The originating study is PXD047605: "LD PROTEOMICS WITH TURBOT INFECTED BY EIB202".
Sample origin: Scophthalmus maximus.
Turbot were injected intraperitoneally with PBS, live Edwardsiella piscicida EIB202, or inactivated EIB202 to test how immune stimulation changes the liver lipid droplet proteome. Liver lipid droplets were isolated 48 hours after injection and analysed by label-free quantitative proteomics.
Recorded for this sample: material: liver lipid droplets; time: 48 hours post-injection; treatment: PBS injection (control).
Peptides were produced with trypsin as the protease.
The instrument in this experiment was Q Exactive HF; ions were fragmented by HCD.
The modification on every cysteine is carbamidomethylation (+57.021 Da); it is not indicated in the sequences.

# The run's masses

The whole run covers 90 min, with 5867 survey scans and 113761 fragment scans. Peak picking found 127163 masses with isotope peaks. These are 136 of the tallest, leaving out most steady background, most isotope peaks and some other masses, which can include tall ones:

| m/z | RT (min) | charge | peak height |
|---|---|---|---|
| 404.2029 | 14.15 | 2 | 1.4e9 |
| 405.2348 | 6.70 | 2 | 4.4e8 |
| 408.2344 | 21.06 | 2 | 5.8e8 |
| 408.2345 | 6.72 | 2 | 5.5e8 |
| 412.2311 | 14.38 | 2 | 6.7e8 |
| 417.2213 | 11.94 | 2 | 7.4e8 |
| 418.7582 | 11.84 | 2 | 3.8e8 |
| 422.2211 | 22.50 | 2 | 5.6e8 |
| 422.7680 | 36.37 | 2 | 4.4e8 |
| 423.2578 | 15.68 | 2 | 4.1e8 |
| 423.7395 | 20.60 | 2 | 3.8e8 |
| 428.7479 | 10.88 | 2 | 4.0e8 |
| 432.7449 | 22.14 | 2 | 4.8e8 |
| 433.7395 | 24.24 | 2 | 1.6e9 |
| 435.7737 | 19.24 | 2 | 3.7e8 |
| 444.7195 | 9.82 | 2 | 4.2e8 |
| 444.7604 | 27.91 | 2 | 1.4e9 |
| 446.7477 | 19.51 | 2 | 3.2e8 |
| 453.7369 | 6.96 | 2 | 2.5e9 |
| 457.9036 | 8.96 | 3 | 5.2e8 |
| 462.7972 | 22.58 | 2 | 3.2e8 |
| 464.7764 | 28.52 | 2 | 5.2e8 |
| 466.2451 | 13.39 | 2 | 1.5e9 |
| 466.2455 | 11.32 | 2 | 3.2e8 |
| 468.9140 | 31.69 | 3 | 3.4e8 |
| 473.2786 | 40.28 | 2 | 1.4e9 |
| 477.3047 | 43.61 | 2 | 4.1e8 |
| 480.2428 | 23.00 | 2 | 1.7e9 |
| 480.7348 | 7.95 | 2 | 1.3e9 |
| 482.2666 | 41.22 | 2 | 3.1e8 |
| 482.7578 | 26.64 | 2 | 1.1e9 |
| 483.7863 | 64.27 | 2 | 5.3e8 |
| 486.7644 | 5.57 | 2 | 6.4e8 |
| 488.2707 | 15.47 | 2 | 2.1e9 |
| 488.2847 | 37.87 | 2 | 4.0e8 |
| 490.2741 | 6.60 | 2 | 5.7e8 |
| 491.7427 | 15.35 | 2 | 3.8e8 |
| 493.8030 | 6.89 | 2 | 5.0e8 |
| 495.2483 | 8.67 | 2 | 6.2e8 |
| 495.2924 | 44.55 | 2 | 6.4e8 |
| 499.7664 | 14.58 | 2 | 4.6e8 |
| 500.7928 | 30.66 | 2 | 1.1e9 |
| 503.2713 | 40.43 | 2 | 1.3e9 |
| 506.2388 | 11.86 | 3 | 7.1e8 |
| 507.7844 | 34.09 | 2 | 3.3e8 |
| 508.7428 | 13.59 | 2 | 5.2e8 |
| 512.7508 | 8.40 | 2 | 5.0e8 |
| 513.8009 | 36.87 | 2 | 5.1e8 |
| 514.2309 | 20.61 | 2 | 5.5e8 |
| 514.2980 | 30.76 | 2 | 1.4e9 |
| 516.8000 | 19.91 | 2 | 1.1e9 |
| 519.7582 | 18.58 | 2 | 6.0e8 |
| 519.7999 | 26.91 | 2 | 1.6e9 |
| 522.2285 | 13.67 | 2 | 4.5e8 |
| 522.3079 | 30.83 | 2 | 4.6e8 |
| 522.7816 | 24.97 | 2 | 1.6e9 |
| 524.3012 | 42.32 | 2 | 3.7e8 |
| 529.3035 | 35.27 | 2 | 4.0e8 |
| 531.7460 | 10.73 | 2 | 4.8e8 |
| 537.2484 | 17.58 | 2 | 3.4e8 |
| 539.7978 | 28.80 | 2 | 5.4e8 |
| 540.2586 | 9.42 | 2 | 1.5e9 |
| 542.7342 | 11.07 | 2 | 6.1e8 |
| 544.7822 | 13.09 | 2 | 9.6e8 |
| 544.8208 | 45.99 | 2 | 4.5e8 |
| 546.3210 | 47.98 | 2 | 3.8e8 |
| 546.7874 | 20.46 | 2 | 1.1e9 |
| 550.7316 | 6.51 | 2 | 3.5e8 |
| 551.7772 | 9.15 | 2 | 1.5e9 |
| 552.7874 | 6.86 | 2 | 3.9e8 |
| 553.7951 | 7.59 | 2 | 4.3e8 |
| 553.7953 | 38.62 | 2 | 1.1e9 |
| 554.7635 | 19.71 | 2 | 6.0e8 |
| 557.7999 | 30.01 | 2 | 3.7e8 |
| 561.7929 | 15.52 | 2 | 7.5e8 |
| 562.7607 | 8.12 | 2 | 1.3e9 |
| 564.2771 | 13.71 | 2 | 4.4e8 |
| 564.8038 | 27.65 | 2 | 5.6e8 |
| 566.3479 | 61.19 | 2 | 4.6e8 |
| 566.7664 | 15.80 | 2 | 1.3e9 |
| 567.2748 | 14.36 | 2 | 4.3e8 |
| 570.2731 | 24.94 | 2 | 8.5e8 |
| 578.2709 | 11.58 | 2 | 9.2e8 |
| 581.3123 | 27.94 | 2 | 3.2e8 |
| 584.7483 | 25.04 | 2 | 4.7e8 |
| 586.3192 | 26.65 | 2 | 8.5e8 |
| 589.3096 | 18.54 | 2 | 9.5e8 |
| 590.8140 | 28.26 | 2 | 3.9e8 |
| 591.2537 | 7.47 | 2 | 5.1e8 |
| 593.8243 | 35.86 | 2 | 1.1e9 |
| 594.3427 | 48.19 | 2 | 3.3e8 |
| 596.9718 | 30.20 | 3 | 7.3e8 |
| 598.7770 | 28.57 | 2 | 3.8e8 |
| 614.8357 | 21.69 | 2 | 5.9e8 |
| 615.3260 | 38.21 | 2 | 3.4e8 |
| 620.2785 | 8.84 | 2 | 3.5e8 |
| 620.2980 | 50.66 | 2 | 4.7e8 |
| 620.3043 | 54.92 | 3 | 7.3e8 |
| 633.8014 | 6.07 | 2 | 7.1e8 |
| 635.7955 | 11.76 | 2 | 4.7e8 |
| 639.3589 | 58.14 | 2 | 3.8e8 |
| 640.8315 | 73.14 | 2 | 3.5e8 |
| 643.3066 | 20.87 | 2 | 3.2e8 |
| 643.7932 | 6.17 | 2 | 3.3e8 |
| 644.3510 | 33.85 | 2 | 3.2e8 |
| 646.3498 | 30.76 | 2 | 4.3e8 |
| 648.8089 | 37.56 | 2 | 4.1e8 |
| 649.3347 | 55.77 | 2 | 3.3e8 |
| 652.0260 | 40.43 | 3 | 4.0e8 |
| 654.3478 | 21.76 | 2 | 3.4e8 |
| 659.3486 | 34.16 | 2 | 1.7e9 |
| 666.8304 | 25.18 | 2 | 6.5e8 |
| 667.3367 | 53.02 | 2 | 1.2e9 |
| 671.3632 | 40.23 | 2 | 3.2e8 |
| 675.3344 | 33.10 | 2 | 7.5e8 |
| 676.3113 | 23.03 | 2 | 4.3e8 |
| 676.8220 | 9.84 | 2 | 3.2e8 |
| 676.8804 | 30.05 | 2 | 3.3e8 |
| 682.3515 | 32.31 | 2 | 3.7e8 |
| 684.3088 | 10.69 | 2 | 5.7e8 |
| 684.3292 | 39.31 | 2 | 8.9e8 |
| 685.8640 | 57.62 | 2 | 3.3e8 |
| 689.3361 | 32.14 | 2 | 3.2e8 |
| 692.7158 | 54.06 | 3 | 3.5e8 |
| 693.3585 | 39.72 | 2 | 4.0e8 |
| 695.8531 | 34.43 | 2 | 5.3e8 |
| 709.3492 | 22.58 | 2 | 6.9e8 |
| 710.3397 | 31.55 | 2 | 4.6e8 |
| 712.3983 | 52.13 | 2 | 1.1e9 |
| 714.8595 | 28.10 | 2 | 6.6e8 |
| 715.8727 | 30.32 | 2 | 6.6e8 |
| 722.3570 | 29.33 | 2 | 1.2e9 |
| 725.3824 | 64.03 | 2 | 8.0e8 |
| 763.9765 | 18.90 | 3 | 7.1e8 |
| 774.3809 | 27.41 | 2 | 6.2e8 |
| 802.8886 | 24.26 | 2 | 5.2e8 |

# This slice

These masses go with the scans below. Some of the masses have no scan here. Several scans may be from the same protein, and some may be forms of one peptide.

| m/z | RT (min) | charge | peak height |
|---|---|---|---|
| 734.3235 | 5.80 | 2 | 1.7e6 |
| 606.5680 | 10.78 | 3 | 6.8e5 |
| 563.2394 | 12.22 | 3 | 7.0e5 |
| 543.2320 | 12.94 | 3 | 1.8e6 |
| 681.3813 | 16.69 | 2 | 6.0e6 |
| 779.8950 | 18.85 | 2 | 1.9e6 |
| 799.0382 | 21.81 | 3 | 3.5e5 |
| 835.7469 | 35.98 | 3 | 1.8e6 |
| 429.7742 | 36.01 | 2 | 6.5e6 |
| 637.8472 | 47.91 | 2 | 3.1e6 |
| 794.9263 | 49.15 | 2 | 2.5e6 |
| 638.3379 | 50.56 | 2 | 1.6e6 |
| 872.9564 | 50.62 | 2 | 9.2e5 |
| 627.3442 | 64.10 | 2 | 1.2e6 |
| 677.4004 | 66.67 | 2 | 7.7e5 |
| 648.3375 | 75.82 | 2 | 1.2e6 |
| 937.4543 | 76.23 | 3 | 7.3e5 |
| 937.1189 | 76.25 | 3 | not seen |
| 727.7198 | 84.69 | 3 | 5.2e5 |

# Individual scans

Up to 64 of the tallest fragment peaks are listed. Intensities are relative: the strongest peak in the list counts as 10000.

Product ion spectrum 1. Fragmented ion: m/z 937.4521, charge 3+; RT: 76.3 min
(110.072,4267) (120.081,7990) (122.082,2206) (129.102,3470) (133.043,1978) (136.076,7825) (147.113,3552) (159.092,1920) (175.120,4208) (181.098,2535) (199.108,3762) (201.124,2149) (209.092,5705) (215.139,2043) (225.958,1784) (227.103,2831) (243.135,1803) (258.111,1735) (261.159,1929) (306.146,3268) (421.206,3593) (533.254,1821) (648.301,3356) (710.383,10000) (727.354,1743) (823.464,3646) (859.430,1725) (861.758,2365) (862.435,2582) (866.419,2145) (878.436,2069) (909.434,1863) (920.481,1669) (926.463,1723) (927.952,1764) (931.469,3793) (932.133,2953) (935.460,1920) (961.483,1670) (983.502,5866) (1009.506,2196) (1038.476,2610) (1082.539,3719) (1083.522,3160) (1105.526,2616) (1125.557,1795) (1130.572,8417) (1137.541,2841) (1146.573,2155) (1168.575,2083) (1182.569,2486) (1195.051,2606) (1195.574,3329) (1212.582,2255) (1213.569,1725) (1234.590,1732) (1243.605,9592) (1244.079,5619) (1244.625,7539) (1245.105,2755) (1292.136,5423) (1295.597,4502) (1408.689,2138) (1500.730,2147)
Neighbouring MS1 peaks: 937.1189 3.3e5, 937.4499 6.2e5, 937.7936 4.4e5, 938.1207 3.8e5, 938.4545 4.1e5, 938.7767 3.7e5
First choice: EPPPPEPDYSSIEQLFCLPVTEHK selected as M+1
Confidence: fairly confident
From: Adenylosuccinate synthetase isozyme 1 (ADSSL1, A0A2U9CLP7)
Identified fragments: [(710.383, "y6"), (1243.605, "y21^2+"), (1130.572, "y9"), (120.081, "imm F"), (136.076, "imm Y"), (983.502, "y8"), (209.092, "b2-18"), (1292.136, "y22^2+"), (110.072, "imm H"), (199.108, "a2"), (823.464, "y7"), (421.206, "b4"), (147.113, "y1"), (129.102, "y1-18"), (306.146, "b3-18"), (1137.541, "y19-18^2+"), (227.103, "b2"), (1195.051, "y20^2+"), (861.758, "y22^3+"), (201.124, "internal SI"), (1500.730, "y12"), (215.139, "internal IE-28"), (133.043, "imm C(cam)"), (261.159, "internal LF"), (243.135, "internal IE"), (258.111, "internal EQ"), (1234.590, "y21-18^2+")]

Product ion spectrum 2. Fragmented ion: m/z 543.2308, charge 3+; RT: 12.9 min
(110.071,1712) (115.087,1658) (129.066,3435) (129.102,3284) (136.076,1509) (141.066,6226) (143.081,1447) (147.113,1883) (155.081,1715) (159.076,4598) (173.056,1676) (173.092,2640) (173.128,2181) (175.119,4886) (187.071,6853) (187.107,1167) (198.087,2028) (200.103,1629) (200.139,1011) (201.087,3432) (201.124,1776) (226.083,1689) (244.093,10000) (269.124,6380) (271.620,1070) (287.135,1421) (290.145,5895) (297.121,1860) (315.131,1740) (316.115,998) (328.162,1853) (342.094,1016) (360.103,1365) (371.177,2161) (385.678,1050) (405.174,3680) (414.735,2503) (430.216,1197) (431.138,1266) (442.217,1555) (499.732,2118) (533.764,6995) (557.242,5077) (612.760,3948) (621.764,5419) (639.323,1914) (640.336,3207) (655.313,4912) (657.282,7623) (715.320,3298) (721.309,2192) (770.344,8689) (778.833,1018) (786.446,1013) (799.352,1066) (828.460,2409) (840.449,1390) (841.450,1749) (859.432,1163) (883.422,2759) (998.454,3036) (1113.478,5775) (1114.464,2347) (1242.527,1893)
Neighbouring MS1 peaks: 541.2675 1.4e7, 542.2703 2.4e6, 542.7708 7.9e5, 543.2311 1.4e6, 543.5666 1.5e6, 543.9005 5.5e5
First choice: ADGAAEDDLDIHDDR
Confidence: confident
From: Zona occludens protein 1 (F2P81_004480, A0A6A4TAX8)
Identified fragments: [(244.093, "b3"), (770.344, "y6"), (657.282, "y11^2+"), (187.071, "b2"), (290.145, "y2"), (1113.478, "y9"), (621.764, "y10^2+"), (557.242, "y9^2+"), (655.313, "y5"), (175.119, "y1"), (159.076, "a2"), (612.760, "y10-18^2+"), (405.174, "y3"), (129.066, "internal GA"), (201.087, "internal AE"), (998.454, "y8"), (883.422, "y7"), (173.092, "internal AE-28"), (721.309, "y13^2+"), (499.732, "y8^2+"), (1242.527, "y10"), (297.121, "b4-18"), (328.162, "y5^2+"), (315.131, "b4"), (110.071, "imm H"), (226.083, "b3-18"), (173.056, "internal DG"), (115.087, "internal AA-28"), (200.103, "internal GAA"), (442.217, "y7^2+"), (143.081, "internal AA"), (287.135, "a4"), (360.103, "internal EDD"), (431.138, "internal AEDD"), (271.620, "y4^2+"), (385.678, "y6^2+"), (778.833, "y14^2+"), (342.094, "internal EDD-18"), (316.115, "internal AED")]

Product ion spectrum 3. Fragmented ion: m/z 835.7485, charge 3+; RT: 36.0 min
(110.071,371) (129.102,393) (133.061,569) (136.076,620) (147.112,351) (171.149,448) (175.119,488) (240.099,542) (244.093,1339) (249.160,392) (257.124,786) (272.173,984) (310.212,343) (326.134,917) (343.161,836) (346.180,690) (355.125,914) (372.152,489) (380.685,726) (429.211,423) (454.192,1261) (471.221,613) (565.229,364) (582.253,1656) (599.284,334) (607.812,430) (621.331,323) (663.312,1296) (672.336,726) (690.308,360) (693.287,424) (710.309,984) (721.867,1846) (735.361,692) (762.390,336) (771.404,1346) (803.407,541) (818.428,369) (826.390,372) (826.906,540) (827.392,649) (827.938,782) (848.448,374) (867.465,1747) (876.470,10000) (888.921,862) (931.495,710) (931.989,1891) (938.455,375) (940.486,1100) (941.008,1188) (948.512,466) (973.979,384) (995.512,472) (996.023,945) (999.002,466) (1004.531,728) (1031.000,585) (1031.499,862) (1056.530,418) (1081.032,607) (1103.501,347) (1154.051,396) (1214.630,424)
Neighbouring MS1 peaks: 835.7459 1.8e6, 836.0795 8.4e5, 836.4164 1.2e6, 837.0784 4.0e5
First choice: VVM(+15.99)VNAVSM(+15.99)DNVEHAYAVQQLR
Confidence: fairly confident
From: Zona occludens protein 1 (F2P81_004480, A0A6A4TAX8)
Identified fragments: [(1031.499, "y18^2+ isotope"), (888.921, "y15^2+"), (931.495, "y8-17"), (346.180, "b3"), (136.076, "imm Y"), (1031.000, "y18^2+"), (175.119, "y1"), (999.002, "y18-64^2+"), (171.149, "a2"), (607.812, "y10^2+"), (1214.630, "y10"), (1154.051, "y20^2+"), (973.979, "y17^2+"), (938.455, "y16^2+"), (110.071, "imm H")]

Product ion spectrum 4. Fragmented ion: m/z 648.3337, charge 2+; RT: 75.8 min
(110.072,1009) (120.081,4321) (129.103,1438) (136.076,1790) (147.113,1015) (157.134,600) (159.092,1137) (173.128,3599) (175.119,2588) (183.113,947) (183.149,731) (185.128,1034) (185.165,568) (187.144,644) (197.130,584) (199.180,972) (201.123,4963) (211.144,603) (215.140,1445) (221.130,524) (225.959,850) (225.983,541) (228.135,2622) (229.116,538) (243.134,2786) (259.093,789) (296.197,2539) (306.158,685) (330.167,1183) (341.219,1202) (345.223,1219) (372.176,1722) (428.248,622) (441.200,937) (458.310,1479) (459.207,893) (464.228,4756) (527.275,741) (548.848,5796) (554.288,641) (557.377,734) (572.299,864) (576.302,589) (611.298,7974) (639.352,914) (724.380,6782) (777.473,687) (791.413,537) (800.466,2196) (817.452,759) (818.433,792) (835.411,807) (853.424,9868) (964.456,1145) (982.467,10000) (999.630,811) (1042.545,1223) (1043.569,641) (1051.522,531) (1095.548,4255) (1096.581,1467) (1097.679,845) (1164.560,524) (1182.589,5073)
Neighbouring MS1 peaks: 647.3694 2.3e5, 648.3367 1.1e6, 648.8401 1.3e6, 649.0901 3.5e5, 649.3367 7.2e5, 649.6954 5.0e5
First choice: LSLEELFGTMR
Confidence: fairly confident
From: Adenylosuccinate synthetase isozyme 1 (ADSSL1, A0A2U9CLP7)
Identified fragments: [(982.467, "y8"), (853.424, "y7"), (611.298, "y5"), (724.380, "y6"), (1182.589, "y10"), (201.123, "b2"), (464.228, "y4"), (120.081, "imm F"), (1095.548, "y9"), (173.128, "a2"), (243.134, "internal LE"), (175.119, "y1"), (296.197, "b3-18"), (372.176, "internal LEE"), (215.140, "internal LE-28"), (330.167, "internal SLE"), (964.456, "y8-18"), (183.113, "b2-18"), (459.207, "internal SLEE"), (572.299, "b5"), (835.411, "y7-18"), (259.093, "internal EE"), (306.158, "y2"), (554.288, "b5-18"), (1164.560, "y10-18")]
Probably mixed in: LNIISNLDCVNEVIGIR, 3+, precursor 648.02. Ions: b2 228.135, b3 341.219, y3 345.223, y4 458.310, y5 557.377, y7 800.466

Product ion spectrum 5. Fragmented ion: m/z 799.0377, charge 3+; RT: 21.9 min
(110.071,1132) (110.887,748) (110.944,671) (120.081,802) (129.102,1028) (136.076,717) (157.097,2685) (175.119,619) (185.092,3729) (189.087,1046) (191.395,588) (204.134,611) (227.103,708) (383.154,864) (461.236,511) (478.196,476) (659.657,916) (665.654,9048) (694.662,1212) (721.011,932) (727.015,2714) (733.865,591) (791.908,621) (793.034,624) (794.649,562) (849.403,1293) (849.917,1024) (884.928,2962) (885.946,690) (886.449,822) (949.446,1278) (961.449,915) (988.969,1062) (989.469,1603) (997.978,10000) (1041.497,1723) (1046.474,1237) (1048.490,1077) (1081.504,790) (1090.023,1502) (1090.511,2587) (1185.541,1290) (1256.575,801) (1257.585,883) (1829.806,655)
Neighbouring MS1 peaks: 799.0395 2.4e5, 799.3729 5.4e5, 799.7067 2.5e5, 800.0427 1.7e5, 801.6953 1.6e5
First choice: ESPSPEADINVAHSGESNIAGEGK
Confidence: confident
From: Adenylosuccinate synthetase isozyme 1 (ADSSL1, A0A2U9CLP7)
Identified fragments: [(997.978, "y20^2+"), (185.092, "internal SP"), (884.928, "y18^2+"), (727.015, "y22^3+"), (157.097, "internal SP-28"), (1041.497, "y21^2+"), (989.469, "y20-17^2+"), (1090.023, "y22^2+"), (849.403, "y17^2+"), (1185.541, "y12"), (949.446, "y19^2+"), (694.662, "y21^3+"), (110.071, "imm H"), (1048.490, "y11"), (988.969, "y20-18^2+"), (189.087, "a2"), (129.102, "y1-18"), (961.449, "y10"), (1257.585, "y13 isotope"), (383.154, "b4-18"), (1256.575, "y13"), (1081.504, "y22-17^2+"), (227.103, "internal PE"), (793.034, "p-18^3+"), (791.908, "y16^2+"), (204.134, "y2"), (461.236, "y5")]

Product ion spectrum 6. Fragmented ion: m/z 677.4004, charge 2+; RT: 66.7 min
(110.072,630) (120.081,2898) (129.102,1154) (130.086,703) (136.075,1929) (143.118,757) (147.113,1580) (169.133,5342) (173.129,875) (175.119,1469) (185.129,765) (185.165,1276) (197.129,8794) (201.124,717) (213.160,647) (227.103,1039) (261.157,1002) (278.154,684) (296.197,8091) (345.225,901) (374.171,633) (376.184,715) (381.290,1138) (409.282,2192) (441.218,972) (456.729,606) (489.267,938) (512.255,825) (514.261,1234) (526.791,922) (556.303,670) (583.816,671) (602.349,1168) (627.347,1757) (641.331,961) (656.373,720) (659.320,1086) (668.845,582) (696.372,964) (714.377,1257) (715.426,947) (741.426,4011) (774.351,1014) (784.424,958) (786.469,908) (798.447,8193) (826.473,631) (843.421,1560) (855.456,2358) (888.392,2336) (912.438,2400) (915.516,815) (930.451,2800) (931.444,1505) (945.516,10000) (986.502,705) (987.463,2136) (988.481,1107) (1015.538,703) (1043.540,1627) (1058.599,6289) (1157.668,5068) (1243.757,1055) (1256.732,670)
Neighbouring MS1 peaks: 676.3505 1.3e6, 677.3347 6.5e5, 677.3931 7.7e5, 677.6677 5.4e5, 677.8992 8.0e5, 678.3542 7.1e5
First choice: PVVIFGPIADVAR
Confidence: confident
From: Zona occludens protein 1 (F2P81_004480, A0A6A4TAX8)
Identified fragments: [(945.516, "y9"), (197.129, "b2"), (798.447, "y8"), (296.197, "b3"), (1058.599, "y10"), (169.133, "a2"), (1157.668, "y11"), (741.426, "y7"), (120.081, "imm F"), (409.282, "b4"), (627.347, "y6-17"), (175.119, "y1"), (185.165, "internal VI-28"), (514.261, "y5-17"), (261.157, "internal IF"), (345.225, "y3"), (185.129, "internal IA"), (1256.732, "y12"), (213.160, "internal VI")]

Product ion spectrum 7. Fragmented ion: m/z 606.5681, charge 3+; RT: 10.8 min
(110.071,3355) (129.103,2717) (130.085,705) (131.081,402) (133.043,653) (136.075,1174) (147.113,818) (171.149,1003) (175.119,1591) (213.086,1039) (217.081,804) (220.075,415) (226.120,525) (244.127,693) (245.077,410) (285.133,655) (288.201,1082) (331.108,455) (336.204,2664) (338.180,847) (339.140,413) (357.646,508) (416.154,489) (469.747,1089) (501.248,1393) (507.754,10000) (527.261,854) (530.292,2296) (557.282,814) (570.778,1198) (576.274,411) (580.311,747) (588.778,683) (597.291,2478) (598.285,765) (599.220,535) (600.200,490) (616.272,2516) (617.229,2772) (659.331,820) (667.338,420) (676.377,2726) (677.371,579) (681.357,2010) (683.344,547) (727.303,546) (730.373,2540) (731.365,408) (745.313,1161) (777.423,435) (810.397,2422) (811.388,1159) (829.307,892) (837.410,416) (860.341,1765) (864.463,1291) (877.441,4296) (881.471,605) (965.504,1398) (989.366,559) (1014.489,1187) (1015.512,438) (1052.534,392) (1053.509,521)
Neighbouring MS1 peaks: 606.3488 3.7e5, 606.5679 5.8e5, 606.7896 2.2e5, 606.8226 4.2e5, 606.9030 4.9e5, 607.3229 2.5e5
First choice: SNHYDPDEDEDYYR
Confidence: confident
From: Zona occludens protein 1 (F2P81_004480, A0A6A4TAX8)
Identified fragments: [(110.071, "imm H"), (617.229, "b5"), (616.272, "y4"), (860.341, "y6"), (175.119, "y1"), (501.248, "y3"), (136.075, "imm Y"), (745.313, "y5"), (829.307, "b7"), (338.180, "y2"), (989.366, "y7"), (727.303, "y5-18"), (599.220, "b5-18"), (357.646, "b6^2+"), (600.200, "b5-17"), (416.154, "internal HYD"), (339.140, "b3")]
Probably mixed in: VVHFAEPGAGTK, 2+, precursor 606.82. Ions: y1 147.113, b3 336.204, y6 530.292, y7 659.331, y8 730.373, y9 877.441

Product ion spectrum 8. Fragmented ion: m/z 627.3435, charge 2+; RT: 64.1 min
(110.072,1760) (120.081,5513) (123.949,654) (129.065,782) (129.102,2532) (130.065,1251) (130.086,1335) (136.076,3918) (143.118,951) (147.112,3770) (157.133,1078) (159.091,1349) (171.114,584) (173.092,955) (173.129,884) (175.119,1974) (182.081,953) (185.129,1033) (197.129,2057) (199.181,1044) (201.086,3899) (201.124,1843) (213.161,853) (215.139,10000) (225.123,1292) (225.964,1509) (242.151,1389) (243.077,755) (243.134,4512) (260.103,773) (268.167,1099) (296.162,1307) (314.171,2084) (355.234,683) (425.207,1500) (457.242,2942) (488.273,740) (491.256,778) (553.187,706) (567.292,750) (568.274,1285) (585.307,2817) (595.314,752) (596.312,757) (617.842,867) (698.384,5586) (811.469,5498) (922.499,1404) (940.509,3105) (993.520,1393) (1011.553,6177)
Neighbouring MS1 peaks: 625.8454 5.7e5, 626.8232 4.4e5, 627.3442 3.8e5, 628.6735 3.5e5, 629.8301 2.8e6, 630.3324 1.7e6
First choice: ELAELLQFYK
Confidence: confident
From: Putative transmembrane protein 41A (tmem41aa, A0A2U9CDQ3)
Identified fragments: [(215.139, "a2"), (1011.553, "y8"), (698.384, "y5"), (120.081, "imm F"), (811.469, "y6"), (243.134, "b2"), (136.076, "imm Y"), (201.086, "internal AE"), (147.112, "y1"), (940.509, "y7"), (457.242, "y3"), (585.307, "y4"), (129.102, "y1-18"), (314.171, "b3"), (425.207, "b4-18"), (922.499, "y7-18"), (242.151, "internal LQ"), (130.086, "y1-17"), (296.162, "b3-18"), (225.123, "b2-18"), (568.274, "y4-17"), (157.133, "internal LA-28"), (185.129, "internal LA"), (173.092, "internal AE-28"), (567.292, "y4-18"), (355.234, "internal LLQ")]

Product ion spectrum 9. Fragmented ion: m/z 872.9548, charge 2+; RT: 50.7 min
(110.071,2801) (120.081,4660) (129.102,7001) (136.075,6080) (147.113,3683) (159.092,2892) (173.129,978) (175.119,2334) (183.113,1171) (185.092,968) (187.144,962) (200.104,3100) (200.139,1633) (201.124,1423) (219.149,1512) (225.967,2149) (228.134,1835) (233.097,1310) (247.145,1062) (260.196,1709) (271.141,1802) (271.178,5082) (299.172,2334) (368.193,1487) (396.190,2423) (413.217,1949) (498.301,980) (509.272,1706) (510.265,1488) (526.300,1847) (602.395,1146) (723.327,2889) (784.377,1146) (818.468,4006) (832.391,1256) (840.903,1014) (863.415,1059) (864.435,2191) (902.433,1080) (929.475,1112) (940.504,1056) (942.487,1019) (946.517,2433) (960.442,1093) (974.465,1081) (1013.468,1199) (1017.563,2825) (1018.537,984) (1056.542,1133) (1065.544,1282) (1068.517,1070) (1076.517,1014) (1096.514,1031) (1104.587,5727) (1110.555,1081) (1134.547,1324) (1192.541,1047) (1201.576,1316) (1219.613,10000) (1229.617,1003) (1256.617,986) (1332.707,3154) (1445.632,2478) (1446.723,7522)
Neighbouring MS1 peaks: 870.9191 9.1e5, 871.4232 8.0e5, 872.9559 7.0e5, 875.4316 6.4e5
First choice: AAGVNLDSAQSEASALLK
Confidence: confident
From: Adenylosuccinate synthetase isozyme 1 (ADSSL1, A0A2U9CLP7)
Identified fragments: [(1219.613, "y12"), (1446.723, "y14"), (129.102, "y1-18"), (1104.587, "y11"), (271.178, "a4"), (818.468, "y8"), (147.113, "y1"), (1332.707, "y13"), (200.104, "b3"), (1017.563, "y10"), (946.517, "y9"), (396.190, "b5-17"), (299.172, "b4"), (864.435, "p-17^2+"), (413.217, "b5"), (526.300, "b6"), (228.134, "internal NL"), (271.141, "internal GVN"), (260.196, "y2"), (509.272, "b6-17"), (200.139, "internal NL-28"), (602.395, "y6")]

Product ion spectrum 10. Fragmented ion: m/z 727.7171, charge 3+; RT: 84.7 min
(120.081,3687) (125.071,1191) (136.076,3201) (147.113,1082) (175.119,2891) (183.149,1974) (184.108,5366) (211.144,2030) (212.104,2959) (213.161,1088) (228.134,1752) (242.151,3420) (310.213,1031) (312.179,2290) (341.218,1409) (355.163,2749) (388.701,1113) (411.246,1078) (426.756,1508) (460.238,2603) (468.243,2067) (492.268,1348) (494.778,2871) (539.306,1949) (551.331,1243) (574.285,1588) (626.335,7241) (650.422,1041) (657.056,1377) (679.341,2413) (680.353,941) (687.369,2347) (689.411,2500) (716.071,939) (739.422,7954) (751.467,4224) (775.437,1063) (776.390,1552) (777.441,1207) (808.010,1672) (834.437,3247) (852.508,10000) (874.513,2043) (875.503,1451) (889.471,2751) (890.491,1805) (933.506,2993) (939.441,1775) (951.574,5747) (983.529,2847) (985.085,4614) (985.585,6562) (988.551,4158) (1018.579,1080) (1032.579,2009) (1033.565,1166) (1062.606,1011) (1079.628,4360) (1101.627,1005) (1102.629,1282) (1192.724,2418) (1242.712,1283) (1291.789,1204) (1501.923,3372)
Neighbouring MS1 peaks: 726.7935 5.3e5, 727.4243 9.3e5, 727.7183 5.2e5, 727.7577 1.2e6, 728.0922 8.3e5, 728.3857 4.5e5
First choice: LNYAQWYPIVVFLNPDTK
Confidence: confident
From: Zona occludens protein 1 (F2P81_004480, A0A6A4TAX8)
Identified fragments: [(120.081, "imm F"), (834.437, "y7"), (136.076, "imm Y"), (933.506, "y8"), (460.238, "y4"), (687.369, "y6"), (1032.579, "y9"), (939.441, "b7"), (228.134, "b2"), (574.285, "y5"), (1242.712, "y11"), (147.113, "y1")]
Probably mixed in: NPPEQLPIVLQVLLSQVHR, 3+, precursor 727.42. Ions: y1 175.119, b2 212.104, y2 312.179, y3 411.246, y4 539.306, y5 626.335, b6 679.341, y6 739.422, y7 852.508, y8 951.574, b9 988.551, y9 1079.628, b10 1101.627, y10 1192.724, y11 1291.789, y13 1501.923

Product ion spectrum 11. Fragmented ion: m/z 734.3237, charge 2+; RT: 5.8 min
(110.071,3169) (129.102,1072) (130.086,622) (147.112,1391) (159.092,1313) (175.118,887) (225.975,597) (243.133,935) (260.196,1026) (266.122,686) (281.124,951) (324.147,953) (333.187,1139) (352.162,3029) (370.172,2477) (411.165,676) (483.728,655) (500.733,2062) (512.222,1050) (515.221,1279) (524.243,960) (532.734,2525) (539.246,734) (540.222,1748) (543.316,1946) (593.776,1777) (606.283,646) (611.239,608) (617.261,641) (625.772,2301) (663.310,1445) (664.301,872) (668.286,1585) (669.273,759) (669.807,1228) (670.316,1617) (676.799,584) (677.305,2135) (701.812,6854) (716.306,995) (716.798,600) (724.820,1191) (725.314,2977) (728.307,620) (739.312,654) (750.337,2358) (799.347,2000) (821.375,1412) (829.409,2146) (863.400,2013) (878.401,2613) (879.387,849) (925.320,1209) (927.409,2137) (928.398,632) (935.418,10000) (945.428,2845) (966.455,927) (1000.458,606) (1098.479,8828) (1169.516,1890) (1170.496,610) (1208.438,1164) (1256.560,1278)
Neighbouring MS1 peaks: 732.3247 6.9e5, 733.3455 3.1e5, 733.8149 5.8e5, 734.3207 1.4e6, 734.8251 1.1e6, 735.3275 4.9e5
First choice: GGPSAYGGASGGTDTGR
Confidence: confident
From: Zona occludens protein 1 (F2P81_004480, A0A6A4TAX8)
Identified fragments: [(935.418, "y11"), (1098.479, "y12"), (352.162, "b5-18"), (725.314, "p-18^2+"), (878.401, "y10"), (370.172, "b5"), (750.337, "y8"), (677.305, "y15^2+"), (1169.516, "y13"), (663.310, "y7"), (821.375, "y9"), (515.221, "b6-18"), (1256.560, "y14"), (333.187, "y3"), (281.124, "b4-18"), (175.118, "y1"), (606.283, "y6")]

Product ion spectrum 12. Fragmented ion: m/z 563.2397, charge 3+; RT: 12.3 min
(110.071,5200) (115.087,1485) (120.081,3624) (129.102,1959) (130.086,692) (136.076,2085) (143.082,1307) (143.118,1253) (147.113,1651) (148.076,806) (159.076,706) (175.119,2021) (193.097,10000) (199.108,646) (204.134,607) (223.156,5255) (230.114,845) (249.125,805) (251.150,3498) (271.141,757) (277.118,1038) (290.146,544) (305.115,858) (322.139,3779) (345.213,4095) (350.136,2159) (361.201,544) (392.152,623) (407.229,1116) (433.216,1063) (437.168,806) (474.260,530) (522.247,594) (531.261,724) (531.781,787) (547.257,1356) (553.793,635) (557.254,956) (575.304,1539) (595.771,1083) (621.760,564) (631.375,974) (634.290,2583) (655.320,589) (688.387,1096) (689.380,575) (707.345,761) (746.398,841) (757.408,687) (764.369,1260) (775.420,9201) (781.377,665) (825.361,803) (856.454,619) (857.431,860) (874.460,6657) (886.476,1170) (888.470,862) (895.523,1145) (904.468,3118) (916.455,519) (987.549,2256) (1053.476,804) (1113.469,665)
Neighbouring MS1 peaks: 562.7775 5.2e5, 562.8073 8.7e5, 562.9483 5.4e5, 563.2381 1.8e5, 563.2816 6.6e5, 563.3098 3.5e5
First choice: ADGTTEDDLDIHDDR
Confidence: tentative
From: a variant or close relative of Zona occludens protein 1 (F2P81_004480, A0A6A4TAX8), if the peptide is right
Identified fragments: [(110.071, "imm H"), (175.119, "y1"), (433.216, "y7-18^2+"), (557.254, "y9^2+"), (159.076, "a2"), (1113.469, "y9"), (655.320, "y5"), (621.760, "y10^2+"), (290.146, "y2")]
Probably mixed in: AAQILHGGGTFSNSGNR, 3+, precursor 562.95. Ions: b2 143.082, b3 271.141, y5 547.257, y6 634.290, y11 1053.476

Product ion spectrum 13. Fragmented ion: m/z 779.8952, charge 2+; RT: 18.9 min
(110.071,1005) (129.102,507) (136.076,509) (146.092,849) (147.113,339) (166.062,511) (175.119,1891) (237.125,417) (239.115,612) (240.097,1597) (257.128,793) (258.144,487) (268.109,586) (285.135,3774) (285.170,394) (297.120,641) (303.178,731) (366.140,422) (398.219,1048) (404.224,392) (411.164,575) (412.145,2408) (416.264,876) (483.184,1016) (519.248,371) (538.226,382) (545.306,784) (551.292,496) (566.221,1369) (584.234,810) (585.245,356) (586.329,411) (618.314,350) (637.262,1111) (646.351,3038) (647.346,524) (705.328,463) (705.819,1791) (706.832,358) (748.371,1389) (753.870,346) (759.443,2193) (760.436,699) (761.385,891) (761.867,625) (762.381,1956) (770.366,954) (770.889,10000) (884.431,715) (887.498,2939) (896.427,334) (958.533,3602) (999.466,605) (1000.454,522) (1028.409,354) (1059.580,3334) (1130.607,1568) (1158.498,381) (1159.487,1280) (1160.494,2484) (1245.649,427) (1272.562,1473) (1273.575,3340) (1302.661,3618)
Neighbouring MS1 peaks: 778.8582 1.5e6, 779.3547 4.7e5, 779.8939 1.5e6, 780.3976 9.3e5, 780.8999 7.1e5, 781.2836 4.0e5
First choice: QQGDATAQITEIQR
Confidence: confident
From: Zona occludens protein 1 (F2P81_004480, A0A6A4TAX8)
Identified fragments: [(770.889, "p-18^2+"), (1302.661, "y12"), (958.533, "y8"), (1059.580, "y9"), (646.351, "y5"), (887.498, "y7"), (412.145, "b4-17"), (759.443, "y6"), (175.119, "y1"), (240.097, "b2-17"), (1130.607, "y10"), (483.184, "b5-17"), (416.264, "y3"), (584.234, "b6-17"), (257.128, "b2"), (545.306, "y4"), (303.178, "y2"), (297.120, "b3-17"), (239.115, "b2-18"), (411.164, "b4-18"), (1245.649, "y11"), (896.427, "b9-17")]

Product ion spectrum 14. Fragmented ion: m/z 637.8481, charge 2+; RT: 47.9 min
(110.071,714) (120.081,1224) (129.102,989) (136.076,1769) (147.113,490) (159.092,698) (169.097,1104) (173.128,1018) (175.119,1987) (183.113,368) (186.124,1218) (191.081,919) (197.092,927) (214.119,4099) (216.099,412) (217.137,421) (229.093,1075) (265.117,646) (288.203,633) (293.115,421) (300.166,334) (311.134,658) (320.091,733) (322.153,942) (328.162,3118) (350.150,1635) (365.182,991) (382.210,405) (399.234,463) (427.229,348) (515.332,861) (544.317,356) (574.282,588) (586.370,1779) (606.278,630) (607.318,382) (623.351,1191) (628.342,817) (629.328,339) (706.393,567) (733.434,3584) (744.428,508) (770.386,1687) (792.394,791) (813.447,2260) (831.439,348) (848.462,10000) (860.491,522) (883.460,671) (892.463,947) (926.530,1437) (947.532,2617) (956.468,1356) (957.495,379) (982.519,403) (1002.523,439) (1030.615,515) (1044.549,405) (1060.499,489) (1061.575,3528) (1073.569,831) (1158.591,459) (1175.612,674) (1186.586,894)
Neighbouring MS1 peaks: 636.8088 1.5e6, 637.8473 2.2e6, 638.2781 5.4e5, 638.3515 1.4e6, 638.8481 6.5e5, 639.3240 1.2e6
First choice: VNNVDFANIIR
Confidence: confident
From: Zona occludens protein 1 (F2P81_004480, A0A6A4TAX8)
Identified fragments: [(848.462, "y7"), (214.119, "b2"), (733.434, "y6"), (1061.575, "y9"), (328.162, "b3"), (947.532, "y8"), (175.119, "y1"), (586.370, "y5"), (120.081, "imm F"), (186.124, "a2"), (229.093, "internal NN"), (197.092, "b2-17"), (515.332, "y4"), (1175.612, "y10"), (311.134, "b3-17"), (288.203, "y2"), (399.234, "a4"), (1158.591, "y10-17"), (1044.549, "y9-17"), (427.229, "b4"), (831.439, "y7-17"), (629.328, "p-17^2+"), (300.166, "a3")]
Probably mixed in: DGM(+15.99)WM(+15.99)SFLTR, 2+, precursor 638.28. Ions: b3 320.091, y5 623.351, y6 770.386, y7 956.468

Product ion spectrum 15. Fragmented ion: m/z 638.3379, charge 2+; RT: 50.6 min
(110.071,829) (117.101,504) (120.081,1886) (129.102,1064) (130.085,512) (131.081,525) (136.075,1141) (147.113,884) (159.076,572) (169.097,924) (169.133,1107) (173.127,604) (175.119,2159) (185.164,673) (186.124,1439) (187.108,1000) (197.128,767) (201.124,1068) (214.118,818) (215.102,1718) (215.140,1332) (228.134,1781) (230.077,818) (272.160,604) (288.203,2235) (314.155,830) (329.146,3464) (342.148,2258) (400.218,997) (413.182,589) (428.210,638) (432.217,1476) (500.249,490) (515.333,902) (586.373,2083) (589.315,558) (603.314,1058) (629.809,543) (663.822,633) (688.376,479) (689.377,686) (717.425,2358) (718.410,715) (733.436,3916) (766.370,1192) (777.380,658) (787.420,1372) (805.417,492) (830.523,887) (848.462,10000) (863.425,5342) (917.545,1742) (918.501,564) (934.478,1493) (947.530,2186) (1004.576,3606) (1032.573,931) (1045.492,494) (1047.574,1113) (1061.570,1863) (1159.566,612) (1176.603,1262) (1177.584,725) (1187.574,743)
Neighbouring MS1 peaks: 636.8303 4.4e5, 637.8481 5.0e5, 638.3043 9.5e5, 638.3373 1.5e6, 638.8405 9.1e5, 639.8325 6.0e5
Against scan 14, this peptide measures about 0.98 Da heavier. Shared peaks include that scan's y1, y2, y4, y5, y6, y7, y8 and y9. Moved by the same mass: that scan's b2 to 215.102, b3 to 329.146, b4 to 428.210, y10 to 1176.603.
First choice: VN(+0.98)NVDFANIIR
Confidence: confident
From: Zona occludens protein 1 (F2P81_004480, A0A6A4TAX8)
Identified fragments: [(848.462, "y7"), (733.436, "y6"), (329.146, "b3"), (288.203, "y2"), (947.530, "y8"), (175.119, "y1"), (586.373, "y5"), (120.081, "imm F"), (1061.570, "y9"), (228.134, "internal NI"), (215.102, "b2"), (186.124, "internal NV-28"), (1176.603, "y10"), (187.108, "a2"), (400.218, "a4"), (515.333, "y4"), (214.118, "internal NV"), (230.077, "internal N(+0.98)N"), (428.210, "b4"), (1159.566, "y10-17")]

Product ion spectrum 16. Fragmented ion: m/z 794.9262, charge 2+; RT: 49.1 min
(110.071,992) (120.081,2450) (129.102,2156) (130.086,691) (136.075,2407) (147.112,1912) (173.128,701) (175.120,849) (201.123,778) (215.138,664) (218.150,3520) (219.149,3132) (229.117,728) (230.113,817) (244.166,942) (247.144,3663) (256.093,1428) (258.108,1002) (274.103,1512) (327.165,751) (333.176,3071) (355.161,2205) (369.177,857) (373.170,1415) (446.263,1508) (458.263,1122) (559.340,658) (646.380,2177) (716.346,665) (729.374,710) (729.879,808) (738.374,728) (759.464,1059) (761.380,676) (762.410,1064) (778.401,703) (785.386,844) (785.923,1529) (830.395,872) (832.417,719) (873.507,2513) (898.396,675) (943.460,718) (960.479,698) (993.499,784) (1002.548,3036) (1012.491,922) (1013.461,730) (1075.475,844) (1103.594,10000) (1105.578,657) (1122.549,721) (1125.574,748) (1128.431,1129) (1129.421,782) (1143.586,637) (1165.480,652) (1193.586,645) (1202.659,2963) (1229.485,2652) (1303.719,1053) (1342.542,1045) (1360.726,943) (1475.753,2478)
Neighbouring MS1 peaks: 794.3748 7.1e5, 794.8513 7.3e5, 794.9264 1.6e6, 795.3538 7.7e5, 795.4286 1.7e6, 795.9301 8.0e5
First choice: IN(+0.98)GTVTENLSLIDAK
Confidence: confident
From: Zona occludens protein 1 (F2P81_004480, A0A6A4TAX8)
Identified fragments: [(1103.594, "y10"), (218.150, "y2"), (333.176, "y3"), (1002.548, "y9"), (1202.659, "y11"), (873.507, "y8"), (1475.753, "y14"), (646.380, "y6"), (129.102, "y1-18"), (147.112, "y1"), (785.923, "p-18^2+"), (274.103, "internal N(+0.98)GT"), (446.263, "y4"), (256.093, "internal N(+0.98)GT-18"), (373.170, "internal N(+0.98)GTV"), (759.464, "y7"), (1303.719, "y12"), (1360.726, "y13"), (1012.491, "b10-18"), (830.395, "b8"), (369.177, "b4-18"), (729.879, "y14-17^2+"), (201.123, "a2"), (1125.574, "b11-18"), (1013.461, "b10-17"), (229.117, "b2"), (738.374, "y14^2+"), (943.460, "b9"), (729.374, "y14-18^2+"), (130.086, "y1-17"), (716.346, "b7"), (559.340, "y5"), (1143.586, "b11")]

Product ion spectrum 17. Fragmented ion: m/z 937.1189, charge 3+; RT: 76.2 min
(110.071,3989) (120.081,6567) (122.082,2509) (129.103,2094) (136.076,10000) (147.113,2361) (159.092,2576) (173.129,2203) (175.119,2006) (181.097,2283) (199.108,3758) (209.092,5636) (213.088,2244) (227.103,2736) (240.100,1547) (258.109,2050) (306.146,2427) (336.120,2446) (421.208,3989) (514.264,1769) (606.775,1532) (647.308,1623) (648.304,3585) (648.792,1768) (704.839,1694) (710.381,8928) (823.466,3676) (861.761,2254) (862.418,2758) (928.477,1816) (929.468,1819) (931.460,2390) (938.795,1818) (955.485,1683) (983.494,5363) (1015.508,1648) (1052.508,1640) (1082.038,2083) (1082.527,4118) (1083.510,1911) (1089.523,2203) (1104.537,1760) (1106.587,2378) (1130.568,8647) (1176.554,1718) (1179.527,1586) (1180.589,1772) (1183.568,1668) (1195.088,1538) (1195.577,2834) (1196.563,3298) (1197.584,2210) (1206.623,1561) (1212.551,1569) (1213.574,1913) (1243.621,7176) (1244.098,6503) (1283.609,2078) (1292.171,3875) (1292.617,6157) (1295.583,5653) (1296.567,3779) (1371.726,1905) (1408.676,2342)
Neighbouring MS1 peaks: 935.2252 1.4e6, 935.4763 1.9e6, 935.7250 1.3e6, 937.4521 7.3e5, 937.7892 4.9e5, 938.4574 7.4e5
First choice: EPPPPEPDYSSIEQLFCLPVTEHK
Confidence: fairly confident
From: Adenylosuccinate synthetase isozyme 1 (ADSSL1, A0A2U9CLP7)
Identified fragments: [(136.076, "imm Y"), (710.381, "y6"), (1130.568, "y9"), (1243.621, "y21^2+"), (120.081, "imm F"), (209.092, "b2-18"), (983.494, "y8"), (110.071, "imm H"), (421.208, "b4"), (199.108, "a2"), (823.466, "y7"), (227.103, "b2"), (306.146, "b3-18"), (931.460, "p-17^3+"), (147.113, "y1"), (861.761, "y22^3+"), (213.088, "internal PD"), (129.103, "y1-18"), (1082.038, "y18^2+"), (1283.609, "y22-17^2+"), (258.109, "internal EQ"), (1371.726, "y11"), (514.264, "y4"), (647.308, "b6"), (240.100, "internal EQ-18"), (1195.088, "y20^2+")]

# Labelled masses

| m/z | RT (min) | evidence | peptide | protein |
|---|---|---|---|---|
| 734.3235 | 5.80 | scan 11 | GGPSAYGGASGGTDTGR | Zona occludens protein 1 (A0A6A4TAX8) |
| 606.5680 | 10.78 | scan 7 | SNHYDPDEDEDYYR | Zona occludens protein 1 (A0A6A4TAX8) |
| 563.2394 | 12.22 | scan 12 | ADGTTEDDLDIHDDR (uncertain) | a variant or close relative of Zona occludens protein 1 (A0A6A4TAX8), if the peptide is right |
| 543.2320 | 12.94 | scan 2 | ADGAAEDDLDIHDDR | Zona occludens protein 1 (A0A6A4TAX8) |
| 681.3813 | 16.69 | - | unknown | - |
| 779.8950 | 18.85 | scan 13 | QQGDATAQITEIQR | Zona occludens protein 1 (A0A6A4TAX8) |
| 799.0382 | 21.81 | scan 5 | ESPSPEADINVAHSGESNIAGEGK | ADSSL1 |
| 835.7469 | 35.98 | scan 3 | VVM(+15.99)VNAVSM(+15.99)DNVEHAYAVQQLR | Zona occludens protein 1 (A0A6A4TAX8) |
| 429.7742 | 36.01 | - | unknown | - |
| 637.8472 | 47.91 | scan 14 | VNNVDFANIIR | Zona occludens protein 1 (A0A6A4TAX8) |
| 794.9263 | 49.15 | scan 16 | IN(+0.98)GTVTENLSLIDAK | Zona occludens protein 1 (A0A6A4TAX8) |
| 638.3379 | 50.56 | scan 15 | VN(+0.98)NVDFANIIR | Zona occludens protein 1 (A0A6A4TAX8) |
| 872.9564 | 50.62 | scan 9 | AAGVNLDSAQSEASALLK | ADSSL1 |
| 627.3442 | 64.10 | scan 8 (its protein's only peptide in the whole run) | ELAELLQFYK | tmem41aa (rests on one peptide) |
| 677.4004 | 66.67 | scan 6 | PVVIFGPIADVAR | Zona occludens protein 1 (A0A6A4TAX8) |
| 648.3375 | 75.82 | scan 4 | LSLEELFGTMR | ADSSL1 |
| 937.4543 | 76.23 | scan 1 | EPPPPEPDYSSIEQLFCLPVTEHK selected as M+1 | ADSSL1 |
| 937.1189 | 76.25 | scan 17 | EPPPPEPDYSSIEQLFCLPVTEHK | ADSSL1 |
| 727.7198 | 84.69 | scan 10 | LNYAQWYPIVVFLNPDTK | Zona occludens protein 1 (A0A6A4TAX8) |

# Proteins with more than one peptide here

- Scans 1, 4, 5, 9 and 17: 4 peptides of Adenylosuccinate synthetase isozyme 1 (ADSSL1, A0A2U9CLP7). These scans cover residues 331-354, 567-584, 643-653 and 912-935 of its 1537 residues.
- Scans 2, 3, 6, 7, 10, 11, 13, 14, 15 and 16: 9 peptides of Zona occludens protein 1 (F2P81_004480, A0A6A4TAX8). These scans cover residues 192-213, 263-279, 366-380, 600-610, 776-788, 846-863, 935-949, 1460-1473 and 2681-2694 of its 3004 residues. Scan 12 may belong here too.